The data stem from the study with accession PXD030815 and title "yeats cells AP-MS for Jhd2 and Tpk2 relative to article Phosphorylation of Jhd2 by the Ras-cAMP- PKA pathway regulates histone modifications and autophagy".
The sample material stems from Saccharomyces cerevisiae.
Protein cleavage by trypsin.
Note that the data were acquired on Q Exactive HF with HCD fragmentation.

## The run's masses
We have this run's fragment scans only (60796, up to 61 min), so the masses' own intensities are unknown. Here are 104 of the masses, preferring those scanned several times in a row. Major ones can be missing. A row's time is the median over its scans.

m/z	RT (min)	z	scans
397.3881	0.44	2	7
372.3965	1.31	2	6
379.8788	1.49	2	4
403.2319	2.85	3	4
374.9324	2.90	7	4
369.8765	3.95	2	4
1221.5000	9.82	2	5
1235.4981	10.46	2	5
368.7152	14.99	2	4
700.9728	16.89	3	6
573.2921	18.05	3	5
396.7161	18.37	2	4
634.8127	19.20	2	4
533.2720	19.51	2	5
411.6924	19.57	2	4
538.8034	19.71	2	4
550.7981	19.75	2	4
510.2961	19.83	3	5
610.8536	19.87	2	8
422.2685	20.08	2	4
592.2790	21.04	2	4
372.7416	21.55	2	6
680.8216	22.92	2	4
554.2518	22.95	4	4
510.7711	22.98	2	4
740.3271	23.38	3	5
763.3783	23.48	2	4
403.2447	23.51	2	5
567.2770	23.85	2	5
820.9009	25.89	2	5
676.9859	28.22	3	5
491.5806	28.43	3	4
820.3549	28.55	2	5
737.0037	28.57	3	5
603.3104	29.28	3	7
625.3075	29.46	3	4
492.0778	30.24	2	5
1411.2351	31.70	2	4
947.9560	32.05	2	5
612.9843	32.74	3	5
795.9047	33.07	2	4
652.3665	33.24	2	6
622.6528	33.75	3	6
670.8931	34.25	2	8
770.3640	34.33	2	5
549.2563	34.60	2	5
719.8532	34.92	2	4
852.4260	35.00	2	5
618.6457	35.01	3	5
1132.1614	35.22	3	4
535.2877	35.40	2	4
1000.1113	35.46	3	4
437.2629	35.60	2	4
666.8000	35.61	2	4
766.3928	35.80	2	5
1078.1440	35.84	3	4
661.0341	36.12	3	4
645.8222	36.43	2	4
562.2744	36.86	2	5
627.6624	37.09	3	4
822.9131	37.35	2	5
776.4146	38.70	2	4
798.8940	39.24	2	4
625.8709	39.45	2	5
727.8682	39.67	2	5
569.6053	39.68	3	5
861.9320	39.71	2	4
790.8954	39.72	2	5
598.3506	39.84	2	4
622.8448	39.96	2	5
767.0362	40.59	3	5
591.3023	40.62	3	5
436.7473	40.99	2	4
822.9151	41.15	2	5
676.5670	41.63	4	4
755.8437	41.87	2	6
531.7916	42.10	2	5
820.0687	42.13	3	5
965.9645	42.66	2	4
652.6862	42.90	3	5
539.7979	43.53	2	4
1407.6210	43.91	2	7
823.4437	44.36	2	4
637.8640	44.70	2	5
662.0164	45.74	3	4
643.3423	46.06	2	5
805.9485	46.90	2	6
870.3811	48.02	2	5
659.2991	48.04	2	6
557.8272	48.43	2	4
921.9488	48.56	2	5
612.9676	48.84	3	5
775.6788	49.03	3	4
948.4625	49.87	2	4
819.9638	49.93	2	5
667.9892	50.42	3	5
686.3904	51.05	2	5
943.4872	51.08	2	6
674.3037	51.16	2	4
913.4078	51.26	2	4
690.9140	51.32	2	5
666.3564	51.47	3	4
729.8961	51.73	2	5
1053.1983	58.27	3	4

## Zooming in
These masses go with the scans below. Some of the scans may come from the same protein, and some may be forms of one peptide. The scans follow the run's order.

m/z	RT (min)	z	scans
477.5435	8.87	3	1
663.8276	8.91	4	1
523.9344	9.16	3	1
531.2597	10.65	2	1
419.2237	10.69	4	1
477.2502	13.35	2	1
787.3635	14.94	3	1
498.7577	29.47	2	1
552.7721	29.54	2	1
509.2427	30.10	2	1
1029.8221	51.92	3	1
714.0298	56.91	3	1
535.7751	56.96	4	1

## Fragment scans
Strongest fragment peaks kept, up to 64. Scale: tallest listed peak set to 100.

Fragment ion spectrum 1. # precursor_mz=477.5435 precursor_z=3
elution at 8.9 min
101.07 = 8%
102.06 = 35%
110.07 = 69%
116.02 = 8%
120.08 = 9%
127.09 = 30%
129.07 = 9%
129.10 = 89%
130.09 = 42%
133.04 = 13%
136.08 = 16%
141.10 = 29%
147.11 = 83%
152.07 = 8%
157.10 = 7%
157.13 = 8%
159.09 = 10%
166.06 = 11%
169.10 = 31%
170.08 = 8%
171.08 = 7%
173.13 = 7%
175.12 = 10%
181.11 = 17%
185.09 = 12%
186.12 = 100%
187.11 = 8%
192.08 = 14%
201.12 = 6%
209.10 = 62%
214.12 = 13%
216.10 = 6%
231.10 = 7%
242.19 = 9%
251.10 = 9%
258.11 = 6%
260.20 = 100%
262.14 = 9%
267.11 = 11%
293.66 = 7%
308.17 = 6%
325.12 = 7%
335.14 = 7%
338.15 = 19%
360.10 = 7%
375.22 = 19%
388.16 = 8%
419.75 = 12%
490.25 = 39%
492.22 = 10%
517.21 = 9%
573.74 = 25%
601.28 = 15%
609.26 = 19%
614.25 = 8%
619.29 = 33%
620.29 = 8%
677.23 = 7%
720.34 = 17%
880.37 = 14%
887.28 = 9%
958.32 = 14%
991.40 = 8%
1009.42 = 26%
Fragment ions: [(102.06, "imm(E)"), (110.07, "imm(H)"), (129.10, "y1-H2O+"), (130.09, "y1-NH3+"), (133.04, "imm(C(cam))"), (147.11, "y1+"), (181.11, "AH-CO internal"), (186.12, "a2+"), (209.10, "AH internal"), (214.12, "b2+"), (231.10, "TE internal"), (242.19, "y2-H2O+"), (260.20, "y2+"), (267.11, "HE internal"), (308.17, "VAH internal"), (338.15, "AHE internal"), (360.10, "EDD internal"), (375.22, "y3+"), (490.25, "y4+"), (573.74, "y9++"), (601.28, "y5-H2O+"), (609.26, "y10++"), (619.29, "y5+"), (720.34, "y6+"), (880.37, "y7+"), (991.40, "y8-H2O+"), (1009.42, "y8+")]
Peptide: NVAHEC[+57.0215]TEDDLK
Conf.: 99%
Protein: Single-stranded nucleic acid-binding protein (SBP1, P10080)

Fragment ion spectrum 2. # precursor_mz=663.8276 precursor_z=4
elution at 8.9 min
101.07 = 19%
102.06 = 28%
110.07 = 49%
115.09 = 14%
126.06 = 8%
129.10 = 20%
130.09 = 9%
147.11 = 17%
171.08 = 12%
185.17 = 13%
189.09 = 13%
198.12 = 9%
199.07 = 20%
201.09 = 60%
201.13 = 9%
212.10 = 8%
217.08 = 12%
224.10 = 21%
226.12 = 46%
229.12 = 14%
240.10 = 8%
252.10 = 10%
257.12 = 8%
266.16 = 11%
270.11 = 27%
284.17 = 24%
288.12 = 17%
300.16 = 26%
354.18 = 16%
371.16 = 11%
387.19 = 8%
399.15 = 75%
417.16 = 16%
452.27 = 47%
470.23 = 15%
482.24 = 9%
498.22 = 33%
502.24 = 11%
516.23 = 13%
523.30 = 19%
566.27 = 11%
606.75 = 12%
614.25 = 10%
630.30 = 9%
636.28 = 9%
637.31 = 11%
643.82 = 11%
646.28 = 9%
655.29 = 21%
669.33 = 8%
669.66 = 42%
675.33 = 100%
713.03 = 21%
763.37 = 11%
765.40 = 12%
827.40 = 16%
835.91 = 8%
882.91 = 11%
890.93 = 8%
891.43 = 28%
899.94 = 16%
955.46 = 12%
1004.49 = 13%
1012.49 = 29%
Fragment ions: [(101.07, "imm(Q)"), (102.06, "a1+"), (110.07, "imm(H)"), (129.10, "y1-H2O+"), (130.09, "y1-NH3+"), (147.11, "y1+"), (189.09, "a2+"), (198.12, "PQ-CO internal"), (199.07, "b2-H2O+"), (201.09, "AE internal"), (201.13, "EV-CO internal"), (217.08, "b2+"), (226.12, "PQ internal"), (229.12, "EV internal"), (257.12, "QQ internal"), (266.16, "y2-H2O+"), (270.11, "b3-H2O+"), (284.17, "y2+"), (288.12, "b3+"), (300.16, "AEV internal"), (354.18, "PQQ internal"), (387.19, "SAEV internal"), (399.15, "b4-H2O+"), (417.16, "b4+"), (452.27, "y4+"), (482.24, "PQQQ internal"), (498.22, "b5-H2O+"), (516.23, "b5+"), (523.30, "y5+"), (643.82, "y11++"), (675.33, "y17+++"), (713.03, "y18+++"), (763.37, "y13-NH3++"), (765.40, "y7+"), (827.40, "y14-NH3++"), (835.91, "y14++"), (891.43, "y15-NH3++"), (899.94, "y15++"), (955.46, "y16-NH3++"), (1004.49, "y9-NH3+"), (1012.49, "y17++")]
Peptide: ESAEVLPQQQQQHQQQNQAPAHK
Conf.: 99%
Protein: Class E vacuolar protein-sorting machinery protein HSE1 (HSE1, P38753)

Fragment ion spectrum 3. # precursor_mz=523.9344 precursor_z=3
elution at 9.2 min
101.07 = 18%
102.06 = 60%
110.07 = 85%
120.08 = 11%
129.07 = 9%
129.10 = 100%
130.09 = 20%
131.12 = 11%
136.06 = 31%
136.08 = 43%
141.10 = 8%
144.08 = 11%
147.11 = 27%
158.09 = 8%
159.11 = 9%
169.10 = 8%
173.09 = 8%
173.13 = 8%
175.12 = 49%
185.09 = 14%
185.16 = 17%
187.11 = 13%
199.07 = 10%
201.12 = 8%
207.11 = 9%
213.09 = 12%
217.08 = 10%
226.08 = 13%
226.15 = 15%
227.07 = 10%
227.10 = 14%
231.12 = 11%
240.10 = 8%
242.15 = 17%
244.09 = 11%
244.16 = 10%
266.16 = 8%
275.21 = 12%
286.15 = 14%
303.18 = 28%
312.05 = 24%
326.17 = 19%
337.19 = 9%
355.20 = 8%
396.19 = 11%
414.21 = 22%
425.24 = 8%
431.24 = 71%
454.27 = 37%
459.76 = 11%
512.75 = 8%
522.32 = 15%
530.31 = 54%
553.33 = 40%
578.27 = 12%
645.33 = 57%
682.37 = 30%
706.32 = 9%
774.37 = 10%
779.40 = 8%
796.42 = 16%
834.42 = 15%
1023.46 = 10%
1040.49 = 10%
Fragment ions: [(101.07, "imm(Q)"), (102.06, "imm(E)"), (158.09, "y1-NH3+"), (169.10, "b3-H2O++"), (175.12, "y1+"), (226.15, "b2+"), (286.15, "y2-NH3+"), (303.18, "y2+"), (326.17, "PEV internal"), (337.19, "b3-H2O+"), (355.20, "b3+"), (414.21, "y3-NH3+"), (425.24, "PEVV internal"), (431.24, "y3+"), (454.27, "b4+"), (530.31, "y4+"), (553.33, "b5+"), (645.33, "y5+"), (682.37, "b6+"), (774.37, "y6+"), (779.40, "b7-NH3+"), (796.42, "b7+"), (1023.46, "b9-NH3+"), (1040.49, "b9+")]
Peptide: KPEVVENEDVQQR
Conf.: 99%
Protein: U4/U6 small nuclear ribonucleoprotein PRP4 (PRP4, P20053)

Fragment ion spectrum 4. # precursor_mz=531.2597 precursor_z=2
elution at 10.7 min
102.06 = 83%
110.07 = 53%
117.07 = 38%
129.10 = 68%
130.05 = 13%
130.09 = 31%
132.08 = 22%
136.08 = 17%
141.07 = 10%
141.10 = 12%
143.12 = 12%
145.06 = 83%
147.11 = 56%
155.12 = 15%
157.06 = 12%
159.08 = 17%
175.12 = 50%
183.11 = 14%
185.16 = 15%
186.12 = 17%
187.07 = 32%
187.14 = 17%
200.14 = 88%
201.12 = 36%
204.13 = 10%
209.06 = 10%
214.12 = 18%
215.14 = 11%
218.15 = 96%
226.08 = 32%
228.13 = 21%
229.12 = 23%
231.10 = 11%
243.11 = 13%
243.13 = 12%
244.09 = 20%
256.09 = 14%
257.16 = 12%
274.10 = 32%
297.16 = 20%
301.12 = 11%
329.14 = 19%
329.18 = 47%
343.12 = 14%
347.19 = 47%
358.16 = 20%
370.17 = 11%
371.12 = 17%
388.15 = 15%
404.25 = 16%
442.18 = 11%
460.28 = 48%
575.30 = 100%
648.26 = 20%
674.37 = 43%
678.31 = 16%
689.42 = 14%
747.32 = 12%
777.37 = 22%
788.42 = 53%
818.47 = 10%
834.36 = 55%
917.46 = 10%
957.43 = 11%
Fragment ions: [(102.06, "imm(E)"), (117.07, "a2+"), (129.10, "y1-H2O+"), (130.09, "y1-NH3+"), (145.06, "b2+"), (147.11, "y1+"), (159.08, "GE-CO internal"), (186.12, "NV-CO internal"), (187.07, "GE internal"), (200.14, "y2-H2O+"), (201.12, "y2-NH3+"), (214.12, "NV internal"), (215.14, "IE-CO internal"), (218.15, "y2+"), (226.08, "EN-H2O internal"), (229.12, "DI internal"), (243.13, "IE internal"), (244.09, "EN internal"), (256.09, "b3-H2O+"), (274.10, "b3+"), (301.12, "GEN internal"), (329.14, "NVD internal"), (329.18, "y3-H2O+"), (347.19, "y3+"), (358.16, "DIE internal"), (371.12, "b4-NH3+"), (388.15, "b4+"), (460.28, "y4+"), (575.30, "y5+"), (674.37, "y6+"), (788.42, "y7+"), (917.46, "y8+")]
Peptide: SGENVDIEAK
Conf.: 99%
Protein: Single-stranded nucleic acid-binding protein (SBP1, P10080)

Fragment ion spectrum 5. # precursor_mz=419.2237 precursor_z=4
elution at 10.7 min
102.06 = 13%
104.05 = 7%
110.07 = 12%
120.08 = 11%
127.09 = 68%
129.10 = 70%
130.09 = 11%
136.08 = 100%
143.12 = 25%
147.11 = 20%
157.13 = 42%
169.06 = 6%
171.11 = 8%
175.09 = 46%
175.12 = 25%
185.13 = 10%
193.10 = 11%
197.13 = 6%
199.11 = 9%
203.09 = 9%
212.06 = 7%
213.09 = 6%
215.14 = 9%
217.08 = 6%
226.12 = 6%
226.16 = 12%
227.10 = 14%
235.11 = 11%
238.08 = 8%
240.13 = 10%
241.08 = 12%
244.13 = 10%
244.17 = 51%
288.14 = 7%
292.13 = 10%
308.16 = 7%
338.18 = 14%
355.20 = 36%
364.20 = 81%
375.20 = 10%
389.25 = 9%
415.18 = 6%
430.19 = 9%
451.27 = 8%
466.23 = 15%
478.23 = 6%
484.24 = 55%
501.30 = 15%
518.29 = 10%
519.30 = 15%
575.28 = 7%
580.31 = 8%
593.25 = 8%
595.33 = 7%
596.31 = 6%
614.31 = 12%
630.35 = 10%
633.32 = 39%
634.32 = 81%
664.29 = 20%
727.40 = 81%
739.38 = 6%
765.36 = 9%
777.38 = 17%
Fragment ions: [(102.06, "imm(E)"), (129.10, "y1-H2O+"), (130.09, "y1-NH3+"), (136.08, "imm(Y)"), (147.11, "y1+"), (157.13, "a2+"), (185.13, "b2+"), (226.16, "y2-H2O+"), (244.17, "y2+"), (292.13, "GYA internal"), (355.20, "y3-H2O+"), (364.20, "y6++"), (430.19, "KDEG internal"), (484.24, "PEKE internal"), (501.30, "y4+"), (614.31, "b6+"), (630.35, "y5+"), (727.40, "y6+"), (777.38, "b7+")]
Peptide: ALKDEGYAVPEKEPK
Conf.: 99%
Protein: rRNA-processing protein FYV7 (FYV7, Q12247)

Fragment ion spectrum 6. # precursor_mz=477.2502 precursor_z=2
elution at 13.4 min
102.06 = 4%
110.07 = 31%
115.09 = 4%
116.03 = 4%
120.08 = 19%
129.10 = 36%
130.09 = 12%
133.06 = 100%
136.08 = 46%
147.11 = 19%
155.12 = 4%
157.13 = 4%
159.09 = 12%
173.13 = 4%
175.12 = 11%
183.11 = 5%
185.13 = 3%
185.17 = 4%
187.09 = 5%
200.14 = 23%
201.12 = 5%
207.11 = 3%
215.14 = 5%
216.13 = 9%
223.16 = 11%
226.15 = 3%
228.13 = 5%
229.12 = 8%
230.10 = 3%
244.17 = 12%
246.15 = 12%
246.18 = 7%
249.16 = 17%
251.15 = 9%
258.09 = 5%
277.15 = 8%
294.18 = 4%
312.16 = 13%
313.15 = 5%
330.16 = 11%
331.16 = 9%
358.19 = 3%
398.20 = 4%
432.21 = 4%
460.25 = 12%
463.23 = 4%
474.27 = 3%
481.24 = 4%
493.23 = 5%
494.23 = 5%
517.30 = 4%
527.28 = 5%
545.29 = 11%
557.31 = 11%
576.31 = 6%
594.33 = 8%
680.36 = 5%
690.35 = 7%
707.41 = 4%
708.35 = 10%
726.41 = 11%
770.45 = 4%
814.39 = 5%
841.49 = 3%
Fragment ions: [(116.03, "y1-NH3+"), (133.06, "y1+"), (136.08, "imm(Y)"), (216.13, "b2+"), (228.13, "y2-H2O+"), (229.12, "y2-NH3+"), (246.15, "y2+"), (312.16, "DTL-H2O internal"), (313.15, "b3-H2O+"), (330.16, "DTL internal"), (331.16, "b3+"), (432.21, "b4+"), (493.23, "DTLY internal"), (517.30, "a5+"), (527.28, "b5-H2O+"), (545.29, "b5+"), (680.36, "a6+"), (690.35, "b6-H2O+"), (708.35, "b6+")]
Peptide: SKDTLYIN
Conf.: 99%
Protein: Single-stranded nucleic acid-binding protein (SBP1, P10080)

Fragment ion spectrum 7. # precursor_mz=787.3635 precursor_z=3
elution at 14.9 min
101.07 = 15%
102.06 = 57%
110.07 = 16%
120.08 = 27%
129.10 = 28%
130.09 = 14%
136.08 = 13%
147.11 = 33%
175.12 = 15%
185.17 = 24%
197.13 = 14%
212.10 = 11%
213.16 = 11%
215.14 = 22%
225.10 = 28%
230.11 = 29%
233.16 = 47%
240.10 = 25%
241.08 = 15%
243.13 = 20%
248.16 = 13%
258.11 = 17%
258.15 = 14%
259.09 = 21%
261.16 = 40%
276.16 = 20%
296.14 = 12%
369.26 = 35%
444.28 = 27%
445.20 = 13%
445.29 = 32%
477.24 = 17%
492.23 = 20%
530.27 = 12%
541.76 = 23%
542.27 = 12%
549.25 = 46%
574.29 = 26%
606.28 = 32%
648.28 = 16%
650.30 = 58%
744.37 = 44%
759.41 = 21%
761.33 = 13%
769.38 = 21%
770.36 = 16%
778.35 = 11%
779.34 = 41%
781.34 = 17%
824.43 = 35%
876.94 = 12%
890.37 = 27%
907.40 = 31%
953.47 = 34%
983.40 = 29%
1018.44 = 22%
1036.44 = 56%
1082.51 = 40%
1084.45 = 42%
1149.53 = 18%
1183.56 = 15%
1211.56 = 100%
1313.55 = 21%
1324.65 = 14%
Fragment ions: [(101.07, "imm(Q)"), (102.06, "imm(E)"), (129.10, "y1-H2O+"), (130.09, "y1-NH3+"), (147.11, "y1+"), (185.17, "a2+"), (213.16, "b2+"), (215.14, "EI-CO internal"), (230.11, "EQ-CO internal"), (240.10, "EQ-H2O internal"), (241.08, "EE-H2O internal"), (243.13, "EI internal"), (258.11, "EQ internal"), (258.15, "y2-H2O+"), (259.09, "EE internal"), (276.16, "y2+"), (369.26, "b3+"), (445.20, "y8-H2O++"), (477.24, "b8++"), (492.23, "y4+"), (541.76, "b9++"), (549.25, "y5+"), (606.28, "b10++"), (650.30, "y6+"), (761.33, "y7-H2O+"), (779.34, "y7+"), (824.43, "b7+"), (890.37, "y8-NH3+"), (907.40, "y8+"), (953.47, "b8+"), (1018.44, "y9-H2O+"), (1036.44, "y9+"), (1082.51, "b9+"), (1149.53, "y10+"), (1183.56, "a10+"), (1211.56, "b10+"), (1324.65, "b11+")]
Peptide: VIRPENDEEEIEQETGSEEK
Conf.: 99%
Protein: Single-stranded nucleic acid-binding protein (SBP1, P10080)

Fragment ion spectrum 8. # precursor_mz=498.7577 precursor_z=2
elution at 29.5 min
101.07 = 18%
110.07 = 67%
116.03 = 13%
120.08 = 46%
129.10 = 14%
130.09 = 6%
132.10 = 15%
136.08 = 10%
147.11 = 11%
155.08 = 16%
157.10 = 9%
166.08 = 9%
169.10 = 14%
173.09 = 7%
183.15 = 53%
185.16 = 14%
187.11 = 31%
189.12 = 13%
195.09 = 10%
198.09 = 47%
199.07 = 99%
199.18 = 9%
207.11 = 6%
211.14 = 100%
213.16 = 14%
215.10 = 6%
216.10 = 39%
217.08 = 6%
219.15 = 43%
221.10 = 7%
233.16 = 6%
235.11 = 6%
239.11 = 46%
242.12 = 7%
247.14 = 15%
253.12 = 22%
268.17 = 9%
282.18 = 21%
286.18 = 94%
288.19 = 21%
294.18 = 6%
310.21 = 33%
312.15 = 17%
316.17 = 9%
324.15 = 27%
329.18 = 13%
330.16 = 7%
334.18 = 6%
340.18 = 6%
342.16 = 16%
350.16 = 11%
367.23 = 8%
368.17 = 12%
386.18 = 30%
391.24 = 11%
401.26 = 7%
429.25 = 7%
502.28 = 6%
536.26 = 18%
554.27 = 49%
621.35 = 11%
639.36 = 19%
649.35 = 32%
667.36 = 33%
Fragment ions: [(129.10, "y1-H2O+"), (130.09, "y1-NH3+"), (136.08, "imm(Y)"), (147.11, "y1+"), (187.11, "a2+"), (215.10, "b2+")]
Peptide: DVMYVLEK
Conf.: 90%
Protein: Polyphosphatase (PPX1, P38698)

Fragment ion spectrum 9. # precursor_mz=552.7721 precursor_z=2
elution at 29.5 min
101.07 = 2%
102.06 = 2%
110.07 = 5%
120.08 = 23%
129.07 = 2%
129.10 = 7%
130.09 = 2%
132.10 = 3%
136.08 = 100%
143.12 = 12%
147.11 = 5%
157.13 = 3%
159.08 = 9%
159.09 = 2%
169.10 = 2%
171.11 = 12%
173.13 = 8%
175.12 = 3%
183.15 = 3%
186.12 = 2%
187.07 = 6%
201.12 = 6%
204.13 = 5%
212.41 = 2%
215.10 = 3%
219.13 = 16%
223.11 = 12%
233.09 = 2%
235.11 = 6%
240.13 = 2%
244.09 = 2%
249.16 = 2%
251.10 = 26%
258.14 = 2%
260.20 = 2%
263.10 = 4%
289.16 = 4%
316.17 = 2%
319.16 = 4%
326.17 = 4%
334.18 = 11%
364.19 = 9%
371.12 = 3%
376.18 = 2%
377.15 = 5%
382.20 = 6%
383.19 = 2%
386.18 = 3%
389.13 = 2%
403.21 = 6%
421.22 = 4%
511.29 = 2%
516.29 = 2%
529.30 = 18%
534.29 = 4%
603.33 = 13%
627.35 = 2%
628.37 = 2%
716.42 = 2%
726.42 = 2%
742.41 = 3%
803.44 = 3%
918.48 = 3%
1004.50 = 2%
Fragment ions: [(159.08, "a2+"), (175.12, "y1+"), (187.07, "b2+"), (371.12, "b4-H2O+"), (386.18, "y3-NH3+"), (389.13, "b4+"), (403.21, "y3+"), (516.29, "y4+"), (603.33, "y5+"), (716.42, "y6+"), (803.44, "y7+"), (918.48, "y8+")]
Peptide: DADSISLPMR
Conf.: 90%
Protein: Single-stranded nucleic acid-binding protein (SBP1, P10080)

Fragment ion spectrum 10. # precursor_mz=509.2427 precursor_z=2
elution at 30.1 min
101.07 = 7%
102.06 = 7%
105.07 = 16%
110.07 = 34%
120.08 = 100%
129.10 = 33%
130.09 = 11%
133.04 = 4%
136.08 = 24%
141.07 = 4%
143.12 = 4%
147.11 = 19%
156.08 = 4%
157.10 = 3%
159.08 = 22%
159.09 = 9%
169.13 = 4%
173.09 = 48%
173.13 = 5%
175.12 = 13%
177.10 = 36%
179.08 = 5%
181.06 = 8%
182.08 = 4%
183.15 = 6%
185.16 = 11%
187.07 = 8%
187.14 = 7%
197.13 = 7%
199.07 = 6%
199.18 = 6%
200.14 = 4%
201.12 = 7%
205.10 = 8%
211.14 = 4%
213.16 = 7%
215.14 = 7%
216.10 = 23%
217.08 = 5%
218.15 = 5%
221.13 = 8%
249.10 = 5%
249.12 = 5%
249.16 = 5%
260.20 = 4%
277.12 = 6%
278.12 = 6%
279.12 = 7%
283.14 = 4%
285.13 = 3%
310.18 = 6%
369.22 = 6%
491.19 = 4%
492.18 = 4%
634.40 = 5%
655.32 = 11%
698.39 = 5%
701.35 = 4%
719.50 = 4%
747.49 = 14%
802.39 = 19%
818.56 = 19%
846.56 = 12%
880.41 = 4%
Fragment ions: [(101.07, "imm(Q)"), (102.06, "imm(E)"), (120.08, "imm(F)"), (175.12, "y1+"), (199.07, "b2-NH3+"), (216.10, "b2+"), (655.32, "y5+"), (802.39, "y6+")]
Peptide: SQFGFFER
Conf.: 35%
Protein: Synaptobrevin homolog YKT6 (YKT6, P36015), if the peptide is right

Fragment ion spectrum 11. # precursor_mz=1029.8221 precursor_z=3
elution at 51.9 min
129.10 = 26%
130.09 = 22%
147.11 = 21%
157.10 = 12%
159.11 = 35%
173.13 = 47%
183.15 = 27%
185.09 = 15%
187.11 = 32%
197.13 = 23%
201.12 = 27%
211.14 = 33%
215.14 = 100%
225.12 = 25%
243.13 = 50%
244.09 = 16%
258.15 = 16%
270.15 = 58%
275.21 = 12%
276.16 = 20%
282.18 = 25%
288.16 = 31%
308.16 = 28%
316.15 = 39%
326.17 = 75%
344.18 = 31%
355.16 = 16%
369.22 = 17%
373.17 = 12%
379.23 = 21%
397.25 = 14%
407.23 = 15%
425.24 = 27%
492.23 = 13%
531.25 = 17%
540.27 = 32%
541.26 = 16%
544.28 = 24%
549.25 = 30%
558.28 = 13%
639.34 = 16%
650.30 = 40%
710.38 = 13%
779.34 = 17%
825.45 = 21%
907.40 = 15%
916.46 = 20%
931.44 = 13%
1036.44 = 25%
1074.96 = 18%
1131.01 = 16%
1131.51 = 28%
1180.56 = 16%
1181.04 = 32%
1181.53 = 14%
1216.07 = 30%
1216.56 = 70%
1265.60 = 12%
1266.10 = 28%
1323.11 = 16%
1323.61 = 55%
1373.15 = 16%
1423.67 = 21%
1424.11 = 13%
Against scan 7, this peptide measures about 727.38 Da heavier. The peaks in common include scan 7's y1+, y2+, y4+, y5+, y6+, y7+, y8+ and y9+.
Fragment ions: [(129.10, "y1-H2O+"), (130.09, "y1-NH3+"), (147.11, "y1+"), (173.13, "TV-CO internal"), (201.12, "TV internal"), (215.14, "a2+"), (225.12, "b2-H2O+"), (243.13, "b2+"), (244.09, "EN internal"), (258.15, "y2-H2O+"), (276.16, "y2+"), (316.15, "TVD internal"), (326.17, "b3-H2O+"), (344.18, "b3+"), (425.24, "b4-H2O+"), (492.23, "y4+"), (540.27, "b5-H2O+"), (549.25, "y5+"), (558.28, "b5+"), (639.34, "b6-H2O+"), (650.30, "y6+"), (710.38, "b7-H2O+"), (779.34, "y7+"), (907.40, "y8+"), (1036.44, "y9+"), (1131.01, "y19++"), (1131.51, "y10-H2O+"), (1180.56, "y20++"), (1216.07, "y21++"), (1265.60, "y22++"), (1266.10, "y22++ iso1"), (1323.11, "y23++")]
Peptide: ELTVDVAVIRPENDEEEIEQETGSEEK
Conf.: 99%
Protein: Single-stranded nucleic acid-binding protein (SBP1, P10080)

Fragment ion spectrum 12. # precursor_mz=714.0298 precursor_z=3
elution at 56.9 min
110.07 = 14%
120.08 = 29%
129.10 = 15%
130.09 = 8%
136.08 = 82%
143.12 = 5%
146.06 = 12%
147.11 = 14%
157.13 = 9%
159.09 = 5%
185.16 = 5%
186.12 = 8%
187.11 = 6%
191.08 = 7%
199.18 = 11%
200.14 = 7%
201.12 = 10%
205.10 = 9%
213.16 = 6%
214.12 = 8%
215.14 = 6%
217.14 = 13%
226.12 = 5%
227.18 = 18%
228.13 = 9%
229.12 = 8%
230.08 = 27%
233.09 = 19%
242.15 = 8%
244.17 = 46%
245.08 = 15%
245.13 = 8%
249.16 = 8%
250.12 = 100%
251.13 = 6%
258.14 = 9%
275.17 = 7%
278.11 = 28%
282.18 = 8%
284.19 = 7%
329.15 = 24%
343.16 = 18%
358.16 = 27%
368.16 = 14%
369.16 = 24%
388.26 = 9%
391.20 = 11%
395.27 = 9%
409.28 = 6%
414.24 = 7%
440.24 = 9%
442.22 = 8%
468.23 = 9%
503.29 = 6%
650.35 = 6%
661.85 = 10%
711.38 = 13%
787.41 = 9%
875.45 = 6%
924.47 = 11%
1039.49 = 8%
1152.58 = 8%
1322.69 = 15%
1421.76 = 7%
Fragment ions: [(110.07, "imm(H)"), (120.08, "imm(F)"), (129.10, "y1-H2O+"), (130.09, "y1-NH3+"), (136.08, "imm(Y)"), (147.11, "y1+"), (186.12, "NV-CO internal"), (199.18, "II-CO internal"), (201.12, "ID-CO internal"), (214.12, "NV internal"), (227.18, "II internal"), (229.12, "ID internal"), (230.08, "DN internal"), (242.15, "LQ internal"), (250.12, "a2+"), (258.14, "y2-NH3+"), (275.17, "y2+"), (278.11, "b2+"), (284.19, "GII internal"), (329.15, "DNV internal"), (343.16, "IDN internal"), (388.26, "y3+"), (391.20, "b3+"), (503.29, "y4+"), (650.35, "y5+"), (661.85, "y11++"), (711.38, "y12++"), (787.41, "y6+"), (875.45, "y15++"), (924.47, "y7+"), (1039.49, "y8+"), (1152.58, "y9+"), (1322.69, "y11+"), (1421.76, "y12+")]
Peptide: NYIDNVVGIIDHHFDLQK
Conf.: 99%
Protein: Polyphosphatase (PPX1, P38698)

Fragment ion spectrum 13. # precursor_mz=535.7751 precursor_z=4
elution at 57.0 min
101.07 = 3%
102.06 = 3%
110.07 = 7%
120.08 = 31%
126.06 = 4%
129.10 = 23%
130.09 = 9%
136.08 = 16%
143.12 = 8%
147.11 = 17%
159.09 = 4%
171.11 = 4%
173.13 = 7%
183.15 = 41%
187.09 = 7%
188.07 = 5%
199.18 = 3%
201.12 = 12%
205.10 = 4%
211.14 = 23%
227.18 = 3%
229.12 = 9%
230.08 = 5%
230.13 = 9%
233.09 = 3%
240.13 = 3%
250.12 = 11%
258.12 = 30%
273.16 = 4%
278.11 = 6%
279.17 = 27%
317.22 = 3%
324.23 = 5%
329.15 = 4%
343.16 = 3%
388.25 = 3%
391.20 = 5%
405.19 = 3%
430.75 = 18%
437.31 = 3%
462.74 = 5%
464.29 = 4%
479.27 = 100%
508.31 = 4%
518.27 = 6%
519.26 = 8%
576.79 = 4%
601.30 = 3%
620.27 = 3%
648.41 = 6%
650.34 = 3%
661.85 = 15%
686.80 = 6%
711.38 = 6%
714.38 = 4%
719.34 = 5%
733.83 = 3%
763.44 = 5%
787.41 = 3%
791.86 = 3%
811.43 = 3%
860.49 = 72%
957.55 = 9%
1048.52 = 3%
Same neutral mass as scan 12, in a different charge state and at about the same time. The peaks in common include that scan's b2+, b3+, y1+, y3+, y6+, y11++ and y12++.
Fragment ions: [(101.07, "imm(Q)"), (110.07, "imm(H)"), (120.08, "imm(F)"), (129.10, "y1-H2O+"), (130.09, "y1-NH3+"), (136.08, "imm(Y)"), (147.11, "y1+"), (250.12, "a2+"), (278.11, "b2+"), (329.15, "DNV internal"), (343.16, "IDN internal"), (388.25, "y3+"), (391.20, "b3+"), (462.74, "y7++"), (576.79, "y9++"), (620.27, "b5+"), (661.85, "y11++"), (711.38, "y12++"), (719.34, "b6+"), (787.41, "y6+")]
Peptide: NYIDNVVGIIDHHFDLQK
Conf.: 99%
Protein: Polyphosphatase (PPX1, P38698)

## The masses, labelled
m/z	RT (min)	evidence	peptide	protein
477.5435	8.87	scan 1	NVAHEC[+57.0215]TEDDLK	SBP1
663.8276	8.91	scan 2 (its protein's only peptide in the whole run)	ESAEVLPQQQQQHQQQNQAPAHK	HSE1 (rests on one peptide)
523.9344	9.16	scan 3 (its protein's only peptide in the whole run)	KPEVVENEDVQQR	PRP4 (rests on one peptide)
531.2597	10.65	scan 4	SGENVDIEAK	SBP1
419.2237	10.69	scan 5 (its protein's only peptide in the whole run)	ALKDEGYAVPEKEPK	FYV7 (rests on one peptide)
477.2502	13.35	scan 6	SKDTLYIN	SBP1
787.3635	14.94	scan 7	VIRPENDEEEIEQETGSEEK	SBP1
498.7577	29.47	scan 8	DVMYVLEK	PPX1
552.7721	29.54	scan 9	DADSISLPMR	SBP1
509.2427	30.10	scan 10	SQFGFFER (only a guess)	YKT6, if the peptide is right
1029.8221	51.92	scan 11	ELTVDVAVIRPENDEEEIEQETGSEEK	SBP1
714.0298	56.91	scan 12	NYIDNVVGIIDHHFDLQK	PPX1
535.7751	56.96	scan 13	NYIDNVVGIIDHHFDLQK	PPX1

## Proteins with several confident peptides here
- Scans 1, 4, 6, 7, 9 and 11: 6 peptides of Single-stranded nucleic acid-binding protein (SBP1, P10080). These scans cover residues 43-54, 184-191, 209-218, 244-253 and 266-292 of its 294 residues.
- Scans 8, 12 and 13: 2 peptides of Polyphosphatase (PPX1, P38698). These scans cover residues 87-94 and 137-154 of its 397 residues.